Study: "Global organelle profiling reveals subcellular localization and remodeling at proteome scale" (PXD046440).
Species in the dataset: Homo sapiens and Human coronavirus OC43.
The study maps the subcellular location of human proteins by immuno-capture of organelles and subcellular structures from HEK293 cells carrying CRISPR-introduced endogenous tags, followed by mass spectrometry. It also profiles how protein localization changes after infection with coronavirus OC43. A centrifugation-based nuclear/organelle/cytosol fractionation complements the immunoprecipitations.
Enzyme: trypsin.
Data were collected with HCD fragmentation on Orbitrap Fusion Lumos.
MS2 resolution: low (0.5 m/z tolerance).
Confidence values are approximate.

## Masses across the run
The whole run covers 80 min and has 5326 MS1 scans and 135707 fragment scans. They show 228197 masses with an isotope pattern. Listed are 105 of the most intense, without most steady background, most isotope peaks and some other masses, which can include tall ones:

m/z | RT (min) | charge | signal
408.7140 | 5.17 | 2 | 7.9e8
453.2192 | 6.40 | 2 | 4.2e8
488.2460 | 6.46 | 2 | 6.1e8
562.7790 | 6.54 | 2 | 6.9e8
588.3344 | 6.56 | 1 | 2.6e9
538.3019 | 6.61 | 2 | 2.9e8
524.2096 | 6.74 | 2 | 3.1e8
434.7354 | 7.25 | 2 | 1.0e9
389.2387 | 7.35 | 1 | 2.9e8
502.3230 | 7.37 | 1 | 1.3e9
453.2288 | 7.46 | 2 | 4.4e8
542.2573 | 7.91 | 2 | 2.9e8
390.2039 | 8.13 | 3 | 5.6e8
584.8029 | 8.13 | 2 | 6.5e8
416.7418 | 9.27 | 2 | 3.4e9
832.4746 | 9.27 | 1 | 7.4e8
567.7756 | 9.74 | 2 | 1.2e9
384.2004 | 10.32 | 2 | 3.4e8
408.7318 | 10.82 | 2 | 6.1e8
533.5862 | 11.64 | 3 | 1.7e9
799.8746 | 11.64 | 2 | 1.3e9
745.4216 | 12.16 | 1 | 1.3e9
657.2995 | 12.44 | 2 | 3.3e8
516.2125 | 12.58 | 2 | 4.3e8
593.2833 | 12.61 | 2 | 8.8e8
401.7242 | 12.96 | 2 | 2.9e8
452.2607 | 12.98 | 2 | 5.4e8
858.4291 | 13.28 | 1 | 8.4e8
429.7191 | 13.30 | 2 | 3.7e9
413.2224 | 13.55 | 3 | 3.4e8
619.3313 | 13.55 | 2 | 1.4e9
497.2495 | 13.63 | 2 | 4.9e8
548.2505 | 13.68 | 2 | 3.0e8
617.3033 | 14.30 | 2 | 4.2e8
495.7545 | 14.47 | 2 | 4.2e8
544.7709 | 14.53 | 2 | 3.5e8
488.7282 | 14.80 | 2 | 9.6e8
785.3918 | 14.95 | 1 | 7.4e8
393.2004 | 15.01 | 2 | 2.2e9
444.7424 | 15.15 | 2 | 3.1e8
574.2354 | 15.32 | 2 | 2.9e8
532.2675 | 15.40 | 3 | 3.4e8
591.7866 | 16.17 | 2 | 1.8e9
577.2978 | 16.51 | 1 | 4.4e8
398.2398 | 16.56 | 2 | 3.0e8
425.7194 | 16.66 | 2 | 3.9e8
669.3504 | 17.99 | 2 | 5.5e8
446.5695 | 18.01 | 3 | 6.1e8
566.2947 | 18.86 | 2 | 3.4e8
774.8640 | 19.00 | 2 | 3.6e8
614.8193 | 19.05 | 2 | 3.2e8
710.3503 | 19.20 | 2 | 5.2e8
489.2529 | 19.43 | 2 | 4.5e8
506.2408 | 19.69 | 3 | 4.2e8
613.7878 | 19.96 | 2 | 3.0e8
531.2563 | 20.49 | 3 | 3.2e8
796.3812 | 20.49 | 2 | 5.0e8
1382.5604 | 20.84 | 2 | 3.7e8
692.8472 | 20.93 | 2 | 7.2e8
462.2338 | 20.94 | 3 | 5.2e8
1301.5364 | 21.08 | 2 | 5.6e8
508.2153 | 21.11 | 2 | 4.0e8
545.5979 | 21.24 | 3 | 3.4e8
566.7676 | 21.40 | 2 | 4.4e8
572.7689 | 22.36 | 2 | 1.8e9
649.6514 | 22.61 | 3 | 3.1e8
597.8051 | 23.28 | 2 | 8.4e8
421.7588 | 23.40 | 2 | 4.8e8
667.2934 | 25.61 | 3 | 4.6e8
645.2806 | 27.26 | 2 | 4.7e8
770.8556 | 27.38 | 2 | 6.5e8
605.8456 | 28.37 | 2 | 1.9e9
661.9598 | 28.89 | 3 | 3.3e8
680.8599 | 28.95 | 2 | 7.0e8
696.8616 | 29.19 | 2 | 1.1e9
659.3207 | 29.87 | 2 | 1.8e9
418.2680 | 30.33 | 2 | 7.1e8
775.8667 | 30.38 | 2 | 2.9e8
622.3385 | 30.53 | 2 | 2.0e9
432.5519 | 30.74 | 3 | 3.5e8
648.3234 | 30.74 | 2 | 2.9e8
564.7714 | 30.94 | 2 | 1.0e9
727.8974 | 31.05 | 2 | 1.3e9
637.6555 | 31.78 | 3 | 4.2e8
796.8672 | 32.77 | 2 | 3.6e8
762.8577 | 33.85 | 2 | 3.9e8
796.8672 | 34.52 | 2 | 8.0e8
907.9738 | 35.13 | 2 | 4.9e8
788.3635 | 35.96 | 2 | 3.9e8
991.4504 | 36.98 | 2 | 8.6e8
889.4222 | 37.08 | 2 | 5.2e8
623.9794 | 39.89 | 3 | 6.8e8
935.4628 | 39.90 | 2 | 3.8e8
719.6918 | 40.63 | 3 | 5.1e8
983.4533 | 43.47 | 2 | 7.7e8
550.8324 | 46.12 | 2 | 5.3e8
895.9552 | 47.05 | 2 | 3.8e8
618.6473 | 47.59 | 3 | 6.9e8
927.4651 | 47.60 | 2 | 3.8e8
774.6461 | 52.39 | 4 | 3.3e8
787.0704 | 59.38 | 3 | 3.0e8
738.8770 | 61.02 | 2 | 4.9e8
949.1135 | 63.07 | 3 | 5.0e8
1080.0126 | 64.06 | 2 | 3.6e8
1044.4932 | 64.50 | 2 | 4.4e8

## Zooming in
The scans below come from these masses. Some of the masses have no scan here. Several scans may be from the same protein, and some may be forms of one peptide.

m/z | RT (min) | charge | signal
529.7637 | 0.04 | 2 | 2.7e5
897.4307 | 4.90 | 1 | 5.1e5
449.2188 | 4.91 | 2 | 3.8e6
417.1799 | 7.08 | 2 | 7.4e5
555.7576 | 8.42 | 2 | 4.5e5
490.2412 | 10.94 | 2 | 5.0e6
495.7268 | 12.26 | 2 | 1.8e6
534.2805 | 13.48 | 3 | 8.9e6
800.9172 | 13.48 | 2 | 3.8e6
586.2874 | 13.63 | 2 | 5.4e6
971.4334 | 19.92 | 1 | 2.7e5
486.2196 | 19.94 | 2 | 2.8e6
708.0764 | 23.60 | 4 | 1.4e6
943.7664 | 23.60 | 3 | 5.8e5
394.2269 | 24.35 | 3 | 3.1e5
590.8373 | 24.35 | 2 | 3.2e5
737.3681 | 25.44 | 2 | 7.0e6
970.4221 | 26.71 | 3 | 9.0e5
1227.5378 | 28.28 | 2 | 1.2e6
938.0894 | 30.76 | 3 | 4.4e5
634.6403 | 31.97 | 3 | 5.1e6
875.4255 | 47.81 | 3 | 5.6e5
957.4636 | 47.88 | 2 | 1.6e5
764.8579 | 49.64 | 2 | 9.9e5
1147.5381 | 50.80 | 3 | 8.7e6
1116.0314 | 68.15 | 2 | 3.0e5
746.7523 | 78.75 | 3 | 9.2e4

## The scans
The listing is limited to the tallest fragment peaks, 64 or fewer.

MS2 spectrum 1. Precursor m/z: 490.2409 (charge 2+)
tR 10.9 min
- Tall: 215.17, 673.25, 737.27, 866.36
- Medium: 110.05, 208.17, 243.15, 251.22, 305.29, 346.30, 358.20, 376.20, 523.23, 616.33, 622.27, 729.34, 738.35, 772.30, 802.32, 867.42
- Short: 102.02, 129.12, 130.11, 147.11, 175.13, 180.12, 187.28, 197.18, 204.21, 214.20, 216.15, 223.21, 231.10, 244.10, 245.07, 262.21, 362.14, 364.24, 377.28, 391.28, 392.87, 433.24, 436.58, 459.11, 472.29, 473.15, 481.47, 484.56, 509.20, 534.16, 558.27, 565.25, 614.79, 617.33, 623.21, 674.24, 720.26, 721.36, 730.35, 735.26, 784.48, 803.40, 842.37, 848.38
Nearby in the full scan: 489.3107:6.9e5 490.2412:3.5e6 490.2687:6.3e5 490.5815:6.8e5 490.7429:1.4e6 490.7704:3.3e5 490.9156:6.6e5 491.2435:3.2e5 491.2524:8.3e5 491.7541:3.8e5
Peak annotations: 147.11: y1, 204.21: y2, 305.29: y3, 376.20: y4, 523.23: y5, 262.21: y5++, 622.27: y6, 737.27: y7, 866.36: y8, 243.15: b2, 129.12: y1-H2O, 720.26: y7-NH3, 848.38: y8-H2O, 215.17: a2, 358.20: b3 or y4-H2O, 377.28: y4 isotope, 623.21: y6 isotope, 738.35: y7 isotope, 867.42: y8 isotope
Peptide: IEDVM[+15.9949]ATGK, firm
Protein: Isoform 3 of Kinesin-like protein KIF1B (KIF1B, O60333-3)

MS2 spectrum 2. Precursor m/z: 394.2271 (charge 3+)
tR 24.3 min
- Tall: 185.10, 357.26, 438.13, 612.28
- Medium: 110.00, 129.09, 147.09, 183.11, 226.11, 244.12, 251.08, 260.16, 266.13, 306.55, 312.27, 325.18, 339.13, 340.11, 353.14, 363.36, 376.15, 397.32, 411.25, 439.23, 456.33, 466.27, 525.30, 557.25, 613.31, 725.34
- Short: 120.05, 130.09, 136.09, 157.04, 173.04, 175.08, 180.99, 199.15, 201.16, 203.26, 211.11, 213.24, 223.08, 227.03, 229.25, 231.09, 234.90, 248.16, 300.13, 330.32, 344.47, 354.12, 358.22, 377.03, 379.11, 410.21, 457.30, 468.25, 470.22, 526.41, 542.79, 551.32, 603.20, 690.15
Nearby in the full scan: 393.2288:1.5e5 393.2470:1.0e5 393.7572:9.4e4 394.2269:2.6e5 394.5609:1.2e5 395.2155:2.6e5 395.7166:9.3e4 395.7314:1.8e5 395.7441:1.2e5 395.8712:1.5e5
Peak annotations: 147.09: y1, 260.16: y2, 397.32: y3, 468.25: y4, 525.30: y5, 612.28: y6, 725.34: y7, 363.36: y7++, 244.12: b2, 129.09: y1-H2O, 226.11: b2-H2O, 339.13: b3-H2O, 551.32: b5-H2O, 357.26: b7++ or b3, 110.00: imm H, 526.41: y5 isotope, 613.31: y6 isotope
Peptide: QDIVLSGAHIK, firm
Protein: Isoform 3 of Kinesin-like protein KIF1B (KIF1B, O60333-3) (or a close relative)

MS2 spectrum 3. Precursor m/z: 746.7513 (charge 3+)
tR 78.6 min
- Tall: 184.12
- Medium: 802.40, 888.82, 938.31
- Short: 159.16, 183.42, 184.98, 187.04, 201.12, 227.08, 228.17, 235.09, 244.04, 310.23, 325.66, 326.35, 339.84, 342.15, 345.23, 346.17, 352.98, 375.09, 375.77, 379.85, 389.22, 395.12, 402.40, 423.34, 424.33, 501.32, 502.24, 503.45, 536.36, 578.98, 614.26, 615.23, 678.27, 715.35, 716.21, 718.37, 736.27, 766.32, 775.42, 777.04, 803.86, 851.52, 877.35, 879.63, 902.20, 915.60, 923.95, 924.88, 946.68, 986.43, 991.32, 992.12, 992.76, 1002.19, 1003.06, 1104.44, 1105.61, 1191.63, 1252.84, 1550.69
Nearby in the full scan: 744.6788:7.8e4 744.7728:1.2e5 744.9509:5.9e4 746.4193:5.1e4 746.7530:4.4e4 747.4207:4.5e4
Peak annotations: none made
Peptide: no peptide assigned

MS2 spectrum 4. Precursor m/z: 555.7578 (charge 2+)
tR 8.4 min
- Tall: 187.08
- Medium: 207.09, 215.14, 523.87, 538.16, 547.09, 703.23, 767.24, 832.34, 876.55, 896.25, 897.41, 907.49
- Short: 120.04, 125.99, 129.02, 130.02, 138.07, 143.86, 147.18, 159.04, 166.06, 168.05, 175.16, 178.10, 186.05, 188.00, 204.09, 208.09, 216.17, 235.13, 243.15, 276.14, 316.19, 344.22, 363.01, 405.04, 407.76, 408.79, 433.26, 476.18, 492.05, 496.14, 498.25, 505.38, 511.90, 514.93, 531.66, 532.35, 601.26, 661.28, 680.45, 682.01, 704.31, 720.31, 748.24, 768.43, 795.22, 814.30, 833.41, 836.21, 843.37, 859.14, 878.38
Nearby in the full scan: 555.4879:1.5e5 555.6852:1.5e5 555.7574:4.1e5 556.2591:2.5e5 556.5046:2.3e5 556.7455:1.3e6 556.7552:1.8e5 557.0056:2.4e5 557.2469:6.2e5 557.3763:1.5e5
Peak annotations: 175.16: y1, 276.14: y2, 405.04: y3, 476.18: y4, 767.24: y7, 896.25: y8, 505.38: y9++, 215.14: b2, 344.22: b3, 878.38: y8-H2O, 187.08: a2, 316.19: a3, 768.43: y7 isotope, 897.41: y8 isotope
Peptide: TLESGM[+15.9949]AETR, firm
Protein: Cationic amino acid transporter 3 (SLC7A3, Q8WY07)

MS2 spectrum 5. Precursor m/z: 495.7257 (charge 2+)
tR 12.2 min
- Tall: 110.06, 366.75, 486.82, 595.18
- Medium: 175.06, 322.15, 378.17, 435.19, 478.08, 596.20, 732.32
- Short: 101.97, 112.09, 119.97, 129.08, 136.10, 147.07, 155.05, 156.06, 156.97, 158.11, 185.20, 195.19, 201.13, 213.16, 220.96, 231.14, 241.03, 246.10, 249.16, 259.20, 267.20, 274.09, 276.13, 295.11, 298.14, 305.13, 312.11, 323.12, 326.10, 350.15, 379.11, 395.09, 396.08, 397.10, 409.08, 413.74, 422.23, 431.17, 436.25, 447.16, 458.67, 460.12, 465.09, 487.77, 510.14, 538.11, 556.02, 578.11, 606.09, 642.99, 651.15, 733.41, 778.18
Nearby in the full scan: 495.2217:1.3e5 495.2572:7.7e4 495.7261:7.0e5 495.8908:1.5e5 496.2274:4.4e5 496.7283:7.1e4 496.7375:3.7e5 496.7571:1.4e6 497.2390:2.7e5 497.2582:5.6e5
Peak annotations: 175.06: y1, 322.15: y2, 435.19: y3, 595.18: y4, 732.32: y5, 366.75: y5++, 396.08: b3, 158.11: y1-NH3, 305.13: y2-NH3, 422.23: y6-H2O++, 241.03: b2-H2O, 378.17: b3-H2O, 538.11: b4-H2O, 651.15: b5-H2O, 101.97: a1, 231.14: a2, 486.82: prec-H2O++, 110.06: imm H, 119.97: imm F, 397.10: b3 isotope, 596.20: y4 isotope, 733.41: y5 isotope
Peptide: EEHC[+57.0215]IFR, firm
Protein: Isoform 3 of Kinesin-like protein KIF1B (KIF1B, O60333-3) (or a close relative)

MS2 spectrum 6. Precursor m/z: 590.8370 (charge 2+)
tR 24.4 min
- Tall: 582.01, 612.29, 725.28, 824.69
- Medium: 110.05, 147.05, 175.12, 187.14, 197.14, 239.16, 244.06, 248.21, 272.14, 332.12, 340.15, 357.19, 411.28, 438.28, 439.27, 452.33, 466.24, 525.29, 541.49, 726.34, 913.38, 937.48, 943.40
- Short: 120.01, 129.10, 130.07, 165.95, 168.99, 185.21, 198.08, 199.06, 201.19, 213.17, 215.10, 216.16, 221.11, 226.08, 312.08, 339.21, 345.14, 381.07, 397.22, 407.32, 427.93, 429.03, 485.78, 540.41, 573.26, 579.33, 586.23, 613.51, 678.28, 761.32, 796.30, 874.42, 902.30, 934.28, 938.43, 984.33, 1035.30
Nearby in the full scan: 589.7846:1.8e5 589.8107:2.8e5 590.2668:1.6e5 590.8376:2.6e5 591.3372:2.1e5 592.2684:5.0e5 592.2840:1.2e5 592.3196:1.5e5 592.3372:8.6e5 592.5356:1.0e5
Same neutral mass as scan 2, at another charge and at about the same time. Shared peaks include that scan's b2, y1, y3, y5, y6 and y7.
Peak annotations: 147.05: y1, 397.22: y3, 525.29: y5, 612.29: y6, 725.28: y7, 824.69: y8, 937.48: y9, 244.06: b2, 357.19: b3, 129.10: y1-H2O, 226.08: b2-H2O, 339.21: b3-H2O, 340.15: b3-NH3, 438.28: b4-H2O, 439.27: b4-NH3, 216.16: a2, 582.01: prec-H2O++, 110.05: imm H, 726.34: y7 isotope, 938.43: y9 isotope
Peptide: QDIVLSGAHIK, firm
Protein: Isoform 3 of Kinesin-like protein KIF1B (KIF1B, O60333-3) (or a close relative)

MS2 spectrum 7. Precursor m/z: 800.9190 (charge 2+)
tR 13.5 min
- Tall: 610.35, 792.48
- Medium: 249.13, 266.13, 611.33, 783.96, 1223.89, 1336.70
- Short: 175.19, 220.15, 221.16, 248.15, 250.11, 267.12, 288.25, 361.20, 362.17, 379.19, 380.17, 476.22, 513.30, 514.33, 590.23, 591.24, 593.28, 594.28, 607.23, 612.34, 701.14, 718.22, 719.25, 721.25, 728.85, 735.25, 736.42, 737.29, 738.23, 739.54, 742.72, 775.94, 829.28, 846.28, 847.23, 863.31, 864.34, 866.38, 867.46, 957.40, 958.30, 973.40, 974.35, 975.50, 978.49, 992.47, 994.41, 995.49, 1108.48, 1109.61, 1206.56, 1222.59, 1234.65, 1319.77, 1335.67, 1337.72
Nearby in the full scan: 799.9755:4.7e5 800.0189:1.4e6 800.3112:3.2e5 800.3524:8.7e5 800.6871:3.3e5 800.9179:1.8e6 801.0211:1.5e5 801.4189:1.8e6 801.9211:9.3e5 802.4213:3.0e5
Peak annotations: 175.19: y1, 288.25: y2, 513.30: y4, 610.35: y5, 738.23: y6, 866.38: y7, 1108.48: y9, 1222.59: y10, 1335.67: y11, 266.13: b2, 379.19: b3, 607.23: b5, 735.25: b6, 863.31: b7, 248.15: b2-H2O, 249.13: b2-NH3, 361.20: b3-H2O, 362.17: b3-NH3, 476.22: b4-NH3, 590.23: b5-NH3, 718.22: b6-NH3, 846.28: b7-NH3, 973.40: b8-H2O, 974.35: b8-NH3
Peptide: QHINNQQQPPQLR, firm
Protein: Isoform 3 of Kinesin-like protein KIF1B (KIF1B, O60333-3)

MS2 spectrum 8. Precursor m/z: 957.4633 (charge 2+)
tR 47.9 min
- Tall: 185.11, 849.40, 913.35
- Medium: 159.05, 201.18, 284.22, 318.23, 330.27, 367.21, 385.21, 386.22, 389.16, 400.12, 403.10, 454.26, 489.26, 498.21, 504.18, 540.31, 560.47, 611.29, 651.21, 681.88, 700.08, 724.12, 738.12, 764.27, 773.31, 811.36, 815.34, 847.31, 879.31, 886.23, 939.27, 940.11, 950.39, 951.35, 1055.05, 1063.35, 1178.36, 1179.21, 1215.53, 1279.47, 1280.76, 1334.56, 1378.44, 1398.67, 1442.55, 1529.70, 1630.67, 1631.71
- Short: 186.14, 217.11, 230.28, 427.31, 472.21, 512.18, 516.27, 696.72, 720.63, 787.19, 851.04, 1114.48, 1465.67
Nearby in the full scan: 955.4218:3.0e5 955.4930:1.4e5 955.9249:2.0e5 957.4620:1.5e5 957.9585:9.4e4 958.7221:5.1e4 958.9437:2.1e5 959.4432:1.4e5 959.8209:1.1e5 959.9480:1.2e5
Peak annotations: 318.23: y3, 389.16: y4, 504.18: y5, 651.21: y6, 764.27: y7, 879.31: y8, 950.39: y9, 1063.35: y10, 1178.36: y11, 1279.47: y12, 1442.55: y13, 1529.70: y14, 1630.67: y15, 185.11: b2, 284.22: b3, 385.21: b4, 472.21: b5, 367.21: b4-H2O, 454.26: b5-H2O, 951.35: y9 isotope, 1631.71: y15 isotope
Peptide: LAVTSYTDIADLM[+15.9949]DAGNK, firm
Protein: Isoform 3 of Kinesin-like protein KIF1B (KIF1B, O60333-3) (or a close relative)

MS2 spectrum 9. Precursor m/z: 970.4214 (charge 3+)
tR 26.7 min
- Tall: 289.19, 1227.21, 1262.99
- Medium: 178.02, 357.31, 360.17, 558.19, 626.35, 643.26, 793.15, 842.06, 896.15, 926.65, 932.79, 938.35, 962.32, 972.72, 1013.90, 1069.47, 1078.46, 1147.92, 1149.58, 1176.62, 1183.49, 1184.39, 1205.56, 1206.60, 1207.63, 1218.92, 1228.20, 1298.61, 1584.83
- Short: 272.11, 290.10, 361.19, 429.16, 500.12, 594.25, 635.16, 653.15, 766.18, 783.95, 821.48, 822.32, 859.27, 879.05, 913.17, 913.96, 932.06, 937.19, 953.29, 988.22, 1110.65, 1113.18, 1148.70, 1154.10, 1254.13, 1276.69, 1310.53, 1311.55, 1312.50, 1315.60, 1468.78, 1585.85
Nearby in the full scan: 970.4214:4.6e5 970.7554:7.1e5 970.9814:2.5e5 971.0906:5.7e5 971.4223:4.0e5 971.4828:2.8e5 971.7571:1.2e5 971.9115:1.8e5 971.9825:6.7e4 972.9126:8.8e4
Peak annotations: 594.25: y5, 821.48: y7, 1205.56: y11, 783.95: y14++, 896.15: y16++, 953.29: y17++, 289.19: b2, 360.17: b3, 1206.60: b12, 635.16: b18+++, 1468.78: y14-H3PO4, 1147.92: y22-H3PO4++, 272.11: b2-NH3, 429.16: b4-H2O, 500.12: b5-H2O, 1149.58: b22-H2O++, 361.19: b3 isotope, 1207.63: b12 isotope
Peptide: C[+57.0215]QASASAESLNSHS[+79.9663]GHPTADVQTFQAK, tentative; else C[+57.0215]QASASAESLNSHSGHPT[+79.9663]ADVQTFQAK, speculative; else C[+57.0215]QASASAESLNSHSGHPTADVQT[+79.9663]FQAK, speculative; else C[+57.0215]QASASAESLNS[+79.9663]HSGHPTADVQTFQAK, speculative
These differ only in where the modification sits.
Protein: Isoform 3 of Kinesin-like protein KIF1B (KIF1B, O60333-3), if the peptide is right

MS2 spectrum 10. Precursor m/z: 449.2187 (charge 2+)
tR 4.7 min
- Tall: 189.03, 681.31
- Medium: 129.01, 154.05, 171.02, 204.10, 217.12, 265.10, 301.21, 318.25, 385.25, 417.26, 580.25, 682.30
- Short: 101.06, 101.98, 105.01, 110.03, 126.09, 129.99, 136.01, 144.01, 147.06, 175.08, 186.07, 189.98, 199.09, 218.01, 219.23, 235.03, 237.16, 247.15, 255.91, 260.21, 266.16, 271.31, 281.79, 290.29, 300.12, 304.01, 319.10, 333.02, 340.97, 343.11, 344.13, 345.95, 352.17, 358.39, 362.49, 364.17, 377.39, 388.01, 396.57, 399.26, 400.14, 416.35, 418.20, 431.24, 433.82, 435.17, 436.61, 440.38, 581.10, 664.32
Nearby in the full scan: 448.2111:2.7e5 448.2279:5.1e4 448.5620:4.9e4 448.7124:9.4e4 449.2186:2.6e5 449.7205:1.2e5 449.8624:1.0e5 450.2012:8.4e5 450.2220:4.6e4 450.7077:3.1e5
Peak annotations: 147.06: y1, 204.10: y2, 318.25: y3, 417.26: y4, 580.25: y5, 681.31: y6, 217.12: b2, 129.01: y1-H2O, 186.07: y2-H2O, 399.26: y4-H2O, 664.32: y6-NH3, 199.09: b2-H2O, 189.03: a2, 440.38: prec-H2O++, 136.01: imm Y, 418.20: y4 isotope, 581.10: y5 isotope, 682.30: y6 isotope
Peptide: SETYVNGK, firm
Protein: Isoform 3 of Kinesin-like protein KIF1B (KIF1B, O60333-3) (or a close relative)

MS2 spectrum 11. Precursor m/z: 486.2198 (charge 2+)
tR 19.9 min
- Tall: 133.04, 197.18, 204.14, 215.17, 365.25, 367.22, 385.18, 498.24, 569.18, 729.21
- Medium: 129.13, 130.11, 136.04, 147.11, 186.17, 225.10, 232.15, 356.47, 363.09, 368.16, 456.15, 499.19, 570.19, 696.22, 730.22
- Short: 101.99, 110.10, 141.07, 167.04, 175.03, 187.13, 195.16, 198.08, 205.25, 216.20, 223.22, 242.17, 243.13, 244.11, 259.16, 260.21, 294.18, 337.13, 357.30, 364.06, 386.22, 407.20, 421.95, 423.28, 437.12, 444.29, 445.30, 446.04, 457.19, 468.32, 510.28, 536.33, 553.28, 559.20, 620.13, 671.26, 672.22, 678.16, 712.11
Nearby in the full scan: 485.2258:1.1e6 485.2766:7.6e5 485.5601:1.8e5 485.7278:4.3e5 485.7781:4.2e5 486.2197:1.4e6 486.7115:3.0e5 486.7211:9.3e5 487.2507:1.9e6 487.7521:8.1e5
Peak annotations: 147.11: y1, 204.14: y2, 367.22: y3, 498.24: y4, 569.18: y5, 729.21: y6, 365.25: y6++, 421.95: y7++, 243.13: b2, 129.13: y1-H2O, 186.17: y2-H2O, 225.10: b2-H2O, 385.18: b3-H2O, 456.15: b4-H2O, 101.99: a1, 215.17: a2, 136.04: imm Y, 368.16: y3 isotope, 386.22: b3-H2O isotope, 499.19: y4 isotope, 570.19: y5 isotope, 730.22: y6 isotope
Peptide: ELC[+57.0215]AMYGK, firm
Protein: Isoform 3 of Kinesin-like protein KIF1B (KIF1B, O60333-3)

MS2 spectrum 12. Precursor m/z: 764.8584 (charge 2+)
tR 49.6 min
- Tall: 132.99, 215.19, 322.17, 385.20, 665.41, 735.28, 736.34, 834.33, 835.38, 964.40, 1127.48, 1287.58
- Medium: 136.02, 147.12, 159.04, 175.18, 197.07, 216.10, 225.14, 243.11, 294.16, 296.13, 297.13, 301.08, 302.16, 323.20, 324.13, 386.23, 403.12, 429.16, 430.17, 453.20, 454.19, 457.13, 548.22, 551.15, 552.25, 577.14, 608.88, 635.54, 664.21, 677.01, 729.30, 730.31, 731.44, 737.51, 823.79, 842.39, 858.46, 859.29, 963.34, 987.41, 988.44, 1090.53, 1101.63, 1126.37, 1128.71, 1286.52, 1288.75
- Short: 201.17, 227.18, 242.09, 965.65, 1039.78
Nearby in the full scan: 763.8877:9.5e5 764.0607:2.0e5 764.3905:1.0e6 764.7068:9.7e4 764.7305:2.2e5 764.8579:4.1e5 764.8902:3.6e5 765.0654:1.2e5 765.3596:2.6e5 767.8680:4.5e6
Peak annotations: 322.17: y2, 551.15: y4, 664.21: y5, 735.28: y6, 834.33: y7, 963.34: y8, 1126.37: y9, 1286.52: y10, 243.11: b2, 403.12: b3, 225.14: b2-H2O, 548.22: b4-H2O, 136.02: imm Y
Peptide: EIC[+57.0215]YEVALNDFR, firm
Protein: Isoform 3 of Kinesin-like protein KIF1B (KIF1B, O60333-3)

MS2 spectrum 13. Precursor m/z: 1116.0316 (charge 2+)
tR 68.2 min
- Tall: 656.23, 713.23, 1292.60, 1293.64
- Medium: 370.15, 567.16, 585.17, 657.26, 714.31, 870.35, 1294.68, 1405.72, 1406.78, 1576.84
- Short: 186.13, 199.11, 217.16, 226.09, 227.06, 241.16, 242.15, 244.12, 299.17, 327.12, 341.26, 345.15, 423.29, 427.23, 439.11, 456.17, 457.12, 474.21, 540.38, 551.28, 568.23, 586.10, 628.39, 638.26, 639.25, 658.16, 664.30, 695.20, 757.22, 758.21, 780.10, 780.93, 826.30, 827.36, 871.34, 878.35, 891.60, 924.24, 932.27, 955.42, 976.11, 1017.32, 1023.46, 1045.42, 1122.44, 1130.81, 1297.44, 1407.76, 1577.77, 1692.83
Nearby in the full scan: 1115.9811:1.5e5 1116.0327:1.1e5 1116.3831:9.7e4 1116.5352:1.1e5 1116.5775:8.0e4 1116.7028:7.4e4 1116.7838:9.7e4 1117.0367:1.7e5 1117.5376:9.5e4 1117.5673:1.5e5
Peak annotations: 423.29: y3, 1292.60: y10, 1405.72: y11, 241.16: b2, 370.15: b3, 457.12: b4, 585.17: b5, 656.23: b6, 713.23: b7, 826.30: b8, 439.11: b4-H2O, 567.16: b5-H2O, 638.26: b6-H2O, 639.25: b6-NH3, 695.20: b7-H2O, 586.10: b5 isotope, 657.26: b6 isotope
Peptide: [-17.0265]-QEESQAGIIPQLC[+57.0215]EELFEK, firm
Protein: Isoform 3 of Kinesin-like protein KIF1B (KIF1B, O60333-3) (or a close relative)

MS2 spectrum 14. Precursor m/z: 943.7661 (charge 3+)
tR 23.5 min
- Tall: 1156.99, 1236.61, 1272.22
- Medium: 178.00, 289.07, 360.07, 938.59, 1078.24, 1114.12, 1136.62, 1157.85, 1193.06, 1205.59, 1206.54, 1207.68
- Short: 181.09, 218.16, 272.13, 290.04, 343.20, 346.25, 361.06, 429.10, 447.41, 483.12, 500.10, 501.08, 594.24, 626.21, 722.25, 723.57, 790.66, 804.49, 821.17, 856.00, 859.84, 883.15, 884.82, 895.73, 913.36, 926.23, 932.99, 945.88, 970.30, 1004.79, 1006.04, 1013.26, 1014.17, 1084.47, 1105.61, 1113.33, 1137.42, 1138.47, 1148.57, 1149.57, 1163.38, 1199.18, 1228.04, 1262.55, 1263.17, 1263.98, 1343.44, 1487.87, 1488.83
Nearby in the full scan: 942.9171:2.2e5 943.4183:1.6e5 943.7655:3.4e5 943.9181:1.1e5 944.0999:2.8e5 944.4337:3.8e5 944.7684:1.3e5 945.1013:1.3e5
Peak annotations: 218.16: y2, 346.25: y3, 594.24: y5, 722.25: y6, 1205.59: y11, 856.00: y16++, 913.36: y17++, 1013.26: y19++, 1113.33: y21++, 1156.99: y22++, 289.07: b2, 360.07: b3, 1343.44: b13, 272.13: b2-NH3, 429.10: b4-H2O, 500.10: b5-H2O, 938.59: b19-H2O++, 361.06: b3 isotope
Peptide: C[+57.0215]QASASAESLNSHSGHPTADVQTFQAK, firm
Protein: Isoform 3 of Kinesin-like protein KIF1B (KIF1B, O60333-3)

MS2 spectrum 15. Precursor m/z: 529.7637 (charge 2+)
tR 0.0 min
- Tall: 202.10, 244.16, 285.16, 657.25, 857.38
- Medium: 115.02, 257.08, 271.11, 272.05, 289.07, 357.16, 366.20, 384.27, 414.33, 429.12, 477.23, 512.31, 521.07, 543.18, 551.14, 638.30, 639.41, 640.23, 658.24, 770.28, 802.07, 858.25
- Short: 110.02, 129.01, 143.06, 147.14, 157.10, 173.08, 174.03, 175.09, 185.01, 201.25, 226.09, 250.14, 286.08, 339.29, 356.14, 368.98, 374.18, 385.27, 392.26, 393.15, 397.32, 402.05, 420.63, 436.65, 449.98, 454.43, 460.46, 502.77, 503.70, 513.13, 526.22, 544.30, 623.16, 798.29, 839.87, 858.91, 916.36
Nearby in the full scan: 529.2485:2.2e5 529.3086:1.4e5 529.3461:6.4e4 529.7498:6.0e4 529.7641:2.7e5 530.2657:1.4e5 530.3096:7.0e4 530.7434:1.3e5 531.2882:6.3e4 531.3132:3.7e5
Peak annotations: 147.14: y1, 244.16: y2, 543.18: y5, 657.25: y6, 770.28: y7, 857.38: y8, 202.10: b2, 289.07: b3, 402.05: b4, 129.01: y1-H2O, 226.09: y2-H2O, 526.22: y5-NH3, 640.23: y6-NH3, 185.01: b2-NH3, 271.11: b3-H2O, 798.29: b8-NH3, 374.18: a4, 429.12: y4 or y8++, 544.30: y5 isotope, 658.24: y6 isotope, 858.25: y8 isotope
Peptide: SNSLNNGQPK, firm
Protein: Isoform 3 of Kinesin-like protein KIF1B (KIF1B, O60333-3)

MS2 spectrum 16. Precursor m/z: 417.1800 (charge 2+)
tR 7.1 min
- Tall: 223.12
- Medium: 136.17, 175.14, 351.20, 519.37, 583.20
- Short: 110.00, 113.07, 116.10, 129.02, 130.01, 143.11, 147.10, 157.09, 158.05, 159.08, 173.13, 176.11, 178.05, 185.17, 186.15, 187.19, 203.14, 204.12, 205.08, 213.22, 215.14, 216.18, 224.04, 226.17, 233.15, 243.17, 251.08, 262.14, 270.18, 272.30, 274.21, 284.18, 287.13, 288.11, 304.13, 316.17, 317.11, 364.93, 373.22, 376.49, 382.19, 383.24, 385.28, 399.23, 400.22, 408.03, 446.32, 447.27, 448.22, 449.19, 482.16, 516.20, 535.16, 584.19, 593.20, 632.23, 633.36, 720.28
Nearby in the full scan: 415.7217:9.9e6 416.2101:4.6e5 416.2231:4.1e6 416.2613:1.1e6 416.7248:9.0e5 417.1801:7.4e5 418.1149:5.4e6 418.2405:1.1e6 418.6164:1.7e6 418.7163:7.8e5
Peak annotations: 147.10: y1, 204.12: y2, 351.20: y3, 482.16: y4, 583.20: y5, 251.08: b2, 129.02: y1-H2O, 233.15: b2-H2O, 223.12: a2, 136.17: imm Y, 584.19: y5 isotope
Peptide: SYTMM[+15.9949]GK, good
Protein: Isoform 3 of Kinesin-like protein KIF1B (KIF1B, O60333-3) (or a close relative)

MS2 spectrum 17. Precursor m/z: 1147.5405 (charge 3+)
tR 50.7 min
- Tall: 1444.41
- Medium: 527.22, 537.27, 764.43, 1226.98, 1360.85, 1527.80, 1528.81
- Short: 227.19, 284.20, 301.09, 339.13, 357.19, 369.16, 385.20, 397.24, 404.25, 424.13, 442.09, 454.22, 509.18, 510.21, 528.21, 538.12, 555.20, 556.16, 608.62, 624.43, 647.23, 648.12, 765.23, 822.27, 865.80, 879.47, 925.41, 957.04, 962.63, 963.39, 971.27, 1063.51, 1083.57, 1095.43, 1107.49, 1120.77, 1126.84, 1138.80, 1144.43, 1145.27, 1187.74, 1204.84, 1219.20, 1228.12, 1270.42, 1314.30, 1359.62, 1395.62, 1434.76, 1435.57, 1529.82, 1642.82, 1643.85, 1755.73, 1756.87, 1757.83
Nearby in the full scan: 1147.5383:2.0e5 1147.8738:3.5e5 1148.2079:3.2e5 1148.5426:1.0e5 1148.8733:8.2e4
Peak annotations: 404.25: y3, 647.23: y5, 1527.80: y13, 764.43: y13++, 1642.82: y14, 1063.51: y19++, 1120.77: y20++, 1226.98: y22++, 1270.42: y23++, 1528.81: y28++, 385.20: b4, 555.20: b6, 1434.76: y26-H2O++, 424.13: b5-H2O, 537.27: b6-H2O, 357.19: a4, 624.43: a7, 538.12: b6-H2O isotope, 556.16: b6 isotope, 1643.85: y14 isotope
Peptide: TGPEGLPYSSPDNGEAILDPSQAPRPFNEPC[+57.0215]K, firm
Protein: Zinc finger protein 746 (ZNF746, Q6NUN9)

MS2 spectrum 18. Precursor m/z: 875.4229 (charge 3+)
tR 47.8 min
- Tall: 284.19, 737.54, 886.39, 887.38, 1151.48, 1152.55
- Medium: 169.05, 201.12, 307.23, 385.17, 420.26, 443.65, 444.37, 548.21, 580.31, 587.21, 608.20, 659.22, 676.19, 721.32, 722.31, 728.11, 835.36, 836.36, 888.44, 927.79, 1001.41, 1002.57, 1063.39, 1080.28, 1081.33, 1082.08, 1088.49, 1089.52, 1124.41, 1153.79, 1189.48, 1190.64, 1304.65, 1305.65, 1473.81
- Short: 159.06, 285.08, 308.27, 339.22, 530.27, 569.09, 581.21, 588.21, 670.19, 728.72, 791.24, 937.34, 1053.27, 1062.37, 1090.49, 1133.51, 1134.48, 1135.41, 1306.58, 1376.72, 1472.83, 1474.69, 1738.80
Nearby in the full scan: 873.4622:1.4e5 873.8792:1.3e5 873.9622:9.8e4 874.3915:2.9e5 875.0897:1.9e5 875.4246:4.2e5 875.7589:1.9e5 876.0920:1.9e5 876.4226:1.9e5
Peak annotations: 307.23: y2, 420.26: y3, 548.21: y4, 676.19: y5, 886.39: y7, 443.65: y7++, 1001.41: y8, 1088.49: y9, 1189.48: y10, 1304.65: y11, 608.20: b5, 721.32: b6, 937.34: b8, 1152.55: b11, 1738.80: b17, 530.27: y4-H2O, 659.22: y5-NH3, 835.36: y16-H2O++, 1063.39: b10-H2O, 1134.48: b11-H2O, 1135.41: b11-NH3, 201.12: a2, 1002.57: y8 isotope, 1305.65: y11 isotope
Peptide: DIIEHLN[+0.9840]TSGAPADTSDPLQQIC[+57.0215]K, tentative; else DIIEHLNTSGAPADTSDPLQ[+0.9840]QIC[+57.0215]K, speculative
These differ only in where the modification sits.
Protein: Nuclear pore glycoprotein p62 (NUP62, P37198), if the peptide is right

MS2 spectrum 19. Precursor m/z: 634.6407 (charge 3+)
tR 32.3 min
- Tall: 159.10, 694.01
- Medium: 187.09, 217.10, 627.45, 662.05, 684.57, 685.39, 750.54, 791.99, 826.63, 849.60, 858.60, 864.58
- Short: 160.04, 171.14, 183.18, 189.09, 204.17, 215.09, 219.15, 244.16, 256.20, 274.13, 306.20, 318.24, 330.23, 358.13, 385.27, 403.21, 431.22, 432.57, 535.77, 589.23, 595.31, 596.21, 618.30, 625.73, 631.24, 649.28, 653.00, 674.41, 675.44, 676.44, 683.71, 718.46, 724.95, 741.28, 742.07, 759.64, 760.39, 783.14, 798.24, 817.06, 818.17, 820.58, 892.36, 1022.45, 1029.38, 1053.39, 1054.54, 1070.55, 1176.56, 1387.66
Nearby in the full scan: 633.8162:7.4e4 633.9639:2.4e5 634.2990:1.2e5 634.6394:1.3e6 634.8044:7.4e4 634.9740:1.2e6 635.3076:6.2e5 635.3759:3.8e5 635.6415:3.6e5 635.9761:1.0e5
Peak annotations: 431.22: y3, 718.46: y6, 858.60: y14++, 187.09: b2, 244.16: b3, 798.24: b7, 864.58: b15++, 849.60: y14-H2O++, 1053.39: b9-H2O, 159.10: a2, 1054.54: b9-H2O isotope
Peptide: DAGYEFDIC[+57.0215]LTSVQKR, good
Protein: Probable phosphoglycerate mutase 4 (PGAM4, Q8N0Y7)

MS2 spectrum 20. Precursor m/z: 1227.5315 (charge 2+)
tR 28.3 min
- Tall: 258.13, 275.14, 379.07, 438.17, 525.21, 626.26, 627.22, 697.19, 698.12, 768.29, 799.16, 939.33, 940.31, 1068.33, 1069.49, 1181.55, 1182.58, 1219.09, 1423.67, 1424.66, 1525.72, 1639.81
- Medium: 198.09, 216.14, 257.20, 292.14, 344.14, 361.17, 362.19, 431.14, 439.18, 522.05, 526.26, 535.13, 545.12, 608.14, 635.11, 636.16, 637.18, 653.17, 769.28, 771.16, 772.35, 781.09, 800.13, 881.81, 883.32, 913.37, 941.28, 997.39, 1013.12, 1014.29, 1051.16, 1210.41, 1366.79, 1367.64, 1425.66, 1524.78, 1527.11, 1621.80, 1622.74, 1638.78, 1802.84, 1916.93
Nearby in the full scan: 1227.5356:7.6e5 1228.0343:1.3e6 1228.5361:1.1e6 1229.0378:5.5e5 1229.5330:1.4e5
Peak annotations: 275.14: y2, 438.17: y3, 525.21: y4, 626.26: y5, 697.19: y6, 768.29: y7, 939.33: y9, 1068.33: y10, 1181.55: y11, 1366.79: y13, 1423.67: y14, 1524.78: y15, 1638.78: y16, 216.14: b2, 379.07: b3, 653.17: b5, 257.20: y2-H2O, 258.13: y2-NH3, 198.09: b2-H2O, 361.17: b3-H2O, 362.19: b3-NH3, 522.05: b4-NH3, 635.11: b5-H2O, 636.16: b5-NH3, 799.16: b6-NH3, 913.37: b7-NH3, 1014.29: b8-NH3, 439.18: y3 isotope, 526.26: y4 isotope, 627.22: y5 isotope, 769.28: y7 isotope, 800.13: b6-NH3 isotope, 1069.49: y10 isotope
Peptide: QSYC[+57.0215]NYNTGGQLEGNAATSYQK, firm
Protein: Isoform 3 of Kinesin-like protein KIF1B (KIF1B, O60333-3)

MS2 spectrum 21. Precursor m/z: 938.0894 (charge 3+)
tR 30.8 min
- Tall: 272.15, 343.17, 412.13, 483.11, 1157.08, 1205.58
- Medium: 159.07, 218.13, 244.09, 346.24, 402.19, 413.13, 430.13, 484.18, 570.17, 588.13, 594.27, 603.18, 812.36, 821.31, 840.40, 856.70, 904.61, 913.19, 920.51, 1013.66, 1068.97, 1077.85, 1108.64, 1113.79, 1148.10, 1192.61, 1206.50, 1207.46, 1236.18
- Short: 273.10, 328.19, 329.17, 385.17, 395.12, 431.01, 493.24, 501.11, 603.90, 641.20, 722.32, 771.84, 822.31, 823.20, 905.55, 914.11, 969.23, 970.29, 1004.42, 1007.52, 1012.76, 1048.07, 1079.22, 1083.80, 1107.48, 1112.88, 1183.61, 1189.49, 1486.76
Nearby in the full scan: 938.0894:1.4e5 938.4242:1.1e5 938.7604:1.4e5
Against scan 14, this peptide measures about 17.03 Da lighter. Recurring here: scan 14's y2, y3, y5, y6, y11, y17++ and y21++. Moved by the same mass: that scan's b2 to 272.15, b3 to 343.17.
Peak annotations: 218.13: y2, 346.24: y3, 493.24: y4, 594.27: y5, 722.32: y6, 821.31: y7, 1007.52: y9, 1108.64: y10, 1205.58: y11, 1486.76: y14, 812.36: y15++, 913.19: y17++, 1077.85: y20++, 1112.88: y21++, 272.15: b2, 343.17: b3, 430.13: b4, 501.11: b5, 588.13: b6, 1189.49: b12, 328.19: y3-H2O, 412.13: b4-H2O, 483.11: b5-H2O, 570.17: b6-H2O, 244.09: a2, 413.13: b4-H2O isotope, 431.01: b4 isotope, 822.31: y7 isotope, 1206.50: y11 isotope
Peptide: C[+57.0215]Q[-17.0265]ASASAESLNSHSGHPTADVQTFQAK, fair
Protein: Isoform 3 of Kinesin-like protein KIF1B (KIF1B, O60333-3), if the peptide is right

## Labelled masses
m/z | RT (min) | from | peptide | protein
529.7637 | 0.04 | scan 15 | SNSLNNGQPK | KIF1B
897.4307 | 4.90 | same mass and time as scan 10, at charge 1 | SETYVNGK | KIF1B (or a close relative)
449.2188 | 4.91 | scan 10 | SETYVNGK | KIF1B (or a close relative)
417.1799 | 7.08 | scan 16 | SYTMM[+15.9949]GK | KIF1B (or a close relative)
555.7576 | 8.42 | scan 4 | TLESGM[+15.9949]AETR | SLC7A3
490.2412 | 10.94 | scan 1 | IEDVM[+15.9949]ATGK | KIF1B
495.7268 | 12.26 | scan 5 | EEHC[+57.0215]IFR | KIF1B (or a close relative)
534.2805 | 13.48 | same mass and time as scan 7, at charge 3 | QHINNQQQPPQLR | KIF1B
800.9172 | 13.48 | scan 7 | QHINNQQQPPQLR | KIF1B
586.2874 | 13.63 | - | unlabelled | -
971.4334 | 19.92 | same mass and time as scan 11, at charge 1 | ELC[+57.0215]AMYGK | KIF1B
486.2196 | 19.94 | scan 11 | ELC[+57.0215]AMYGK | KIF1B
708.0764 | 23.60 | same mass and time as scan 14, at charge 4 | C[+57.0215]QASASAESLNSHSGHPTADVQTFQAK | KIF1B
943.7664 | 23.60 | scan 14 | C[+57.0215]QASASAESLNSHSGHPTADVQTFQAK | KIF1B
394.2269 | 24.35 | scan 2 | QDIVLSGAHIK | KIF1B (or a close relative)
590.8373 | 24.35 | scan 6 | QDIVLSGAHIK | KIF1B (or a close relative)
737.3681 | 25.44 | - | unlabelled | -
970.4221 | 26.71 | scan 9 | C[+57.0215]QASASAESLNSHS[+79.9663]GHPTADVQTFQAK (only a guess) | KIF1B, if the peptide is right
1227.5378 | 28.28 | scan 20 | QSYC[+57.0215]NYNTGGQLEGNAATSYQK | KIF1B
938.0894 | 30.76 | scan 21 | C[+57.0215]Q[-17.0265]ASASAESLNSHSGHPTADVQTFQAK (uncertain) | KIF1B, if the peptide is right
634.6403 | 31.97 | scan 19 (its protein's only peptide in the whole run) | DAGYEFDIC[+57.0215]LTSVQKR | PGAM4 (rests on one peptide)
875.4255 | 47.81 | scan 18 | DIIEHLN[+0.9840]TSGAPADTSDPLQQIC[+57.0215]K (uncertain) | NUP62, if the peptide is right
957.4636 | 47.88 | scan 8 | LAVTSYTDIADLM[+15.9949]DAGNK | KIF1B (or a close relative)
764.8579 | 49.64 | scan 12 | EIC[+57.0215]YEVALNDFR | KIF1B
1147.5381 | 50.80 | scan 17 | TGPEGLPYSSPDNGEAILDPSQAPRPFNEPC[+57.0215]K | ZNF746
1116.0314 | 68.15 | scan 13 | [-17.0265]-QEESQAGIIPQLC[+57.0215]EELFEK | KIF1B (or a close relative)
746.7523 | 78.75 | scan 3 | unlabelled | -

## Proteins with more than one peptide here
- Scans 1, 2, 5, 6, 7, 8, 10, 11, 12, 13, 14, 15, 16 and 20: 13 peptides of Isoform 3 of Kinesin-like protein KIF1B (KIF1B, O60333-3). These scans cover residues 104-129, 184-201, 521-538, 557-564, 742-753, 769-776, 803-811, 1036-1048, 1051-1060, 1064-1090 and 1098-1119 of its 1153 residues. 6 of the peptides could also come from a close relative. Scans 9 and 21 may belong here too.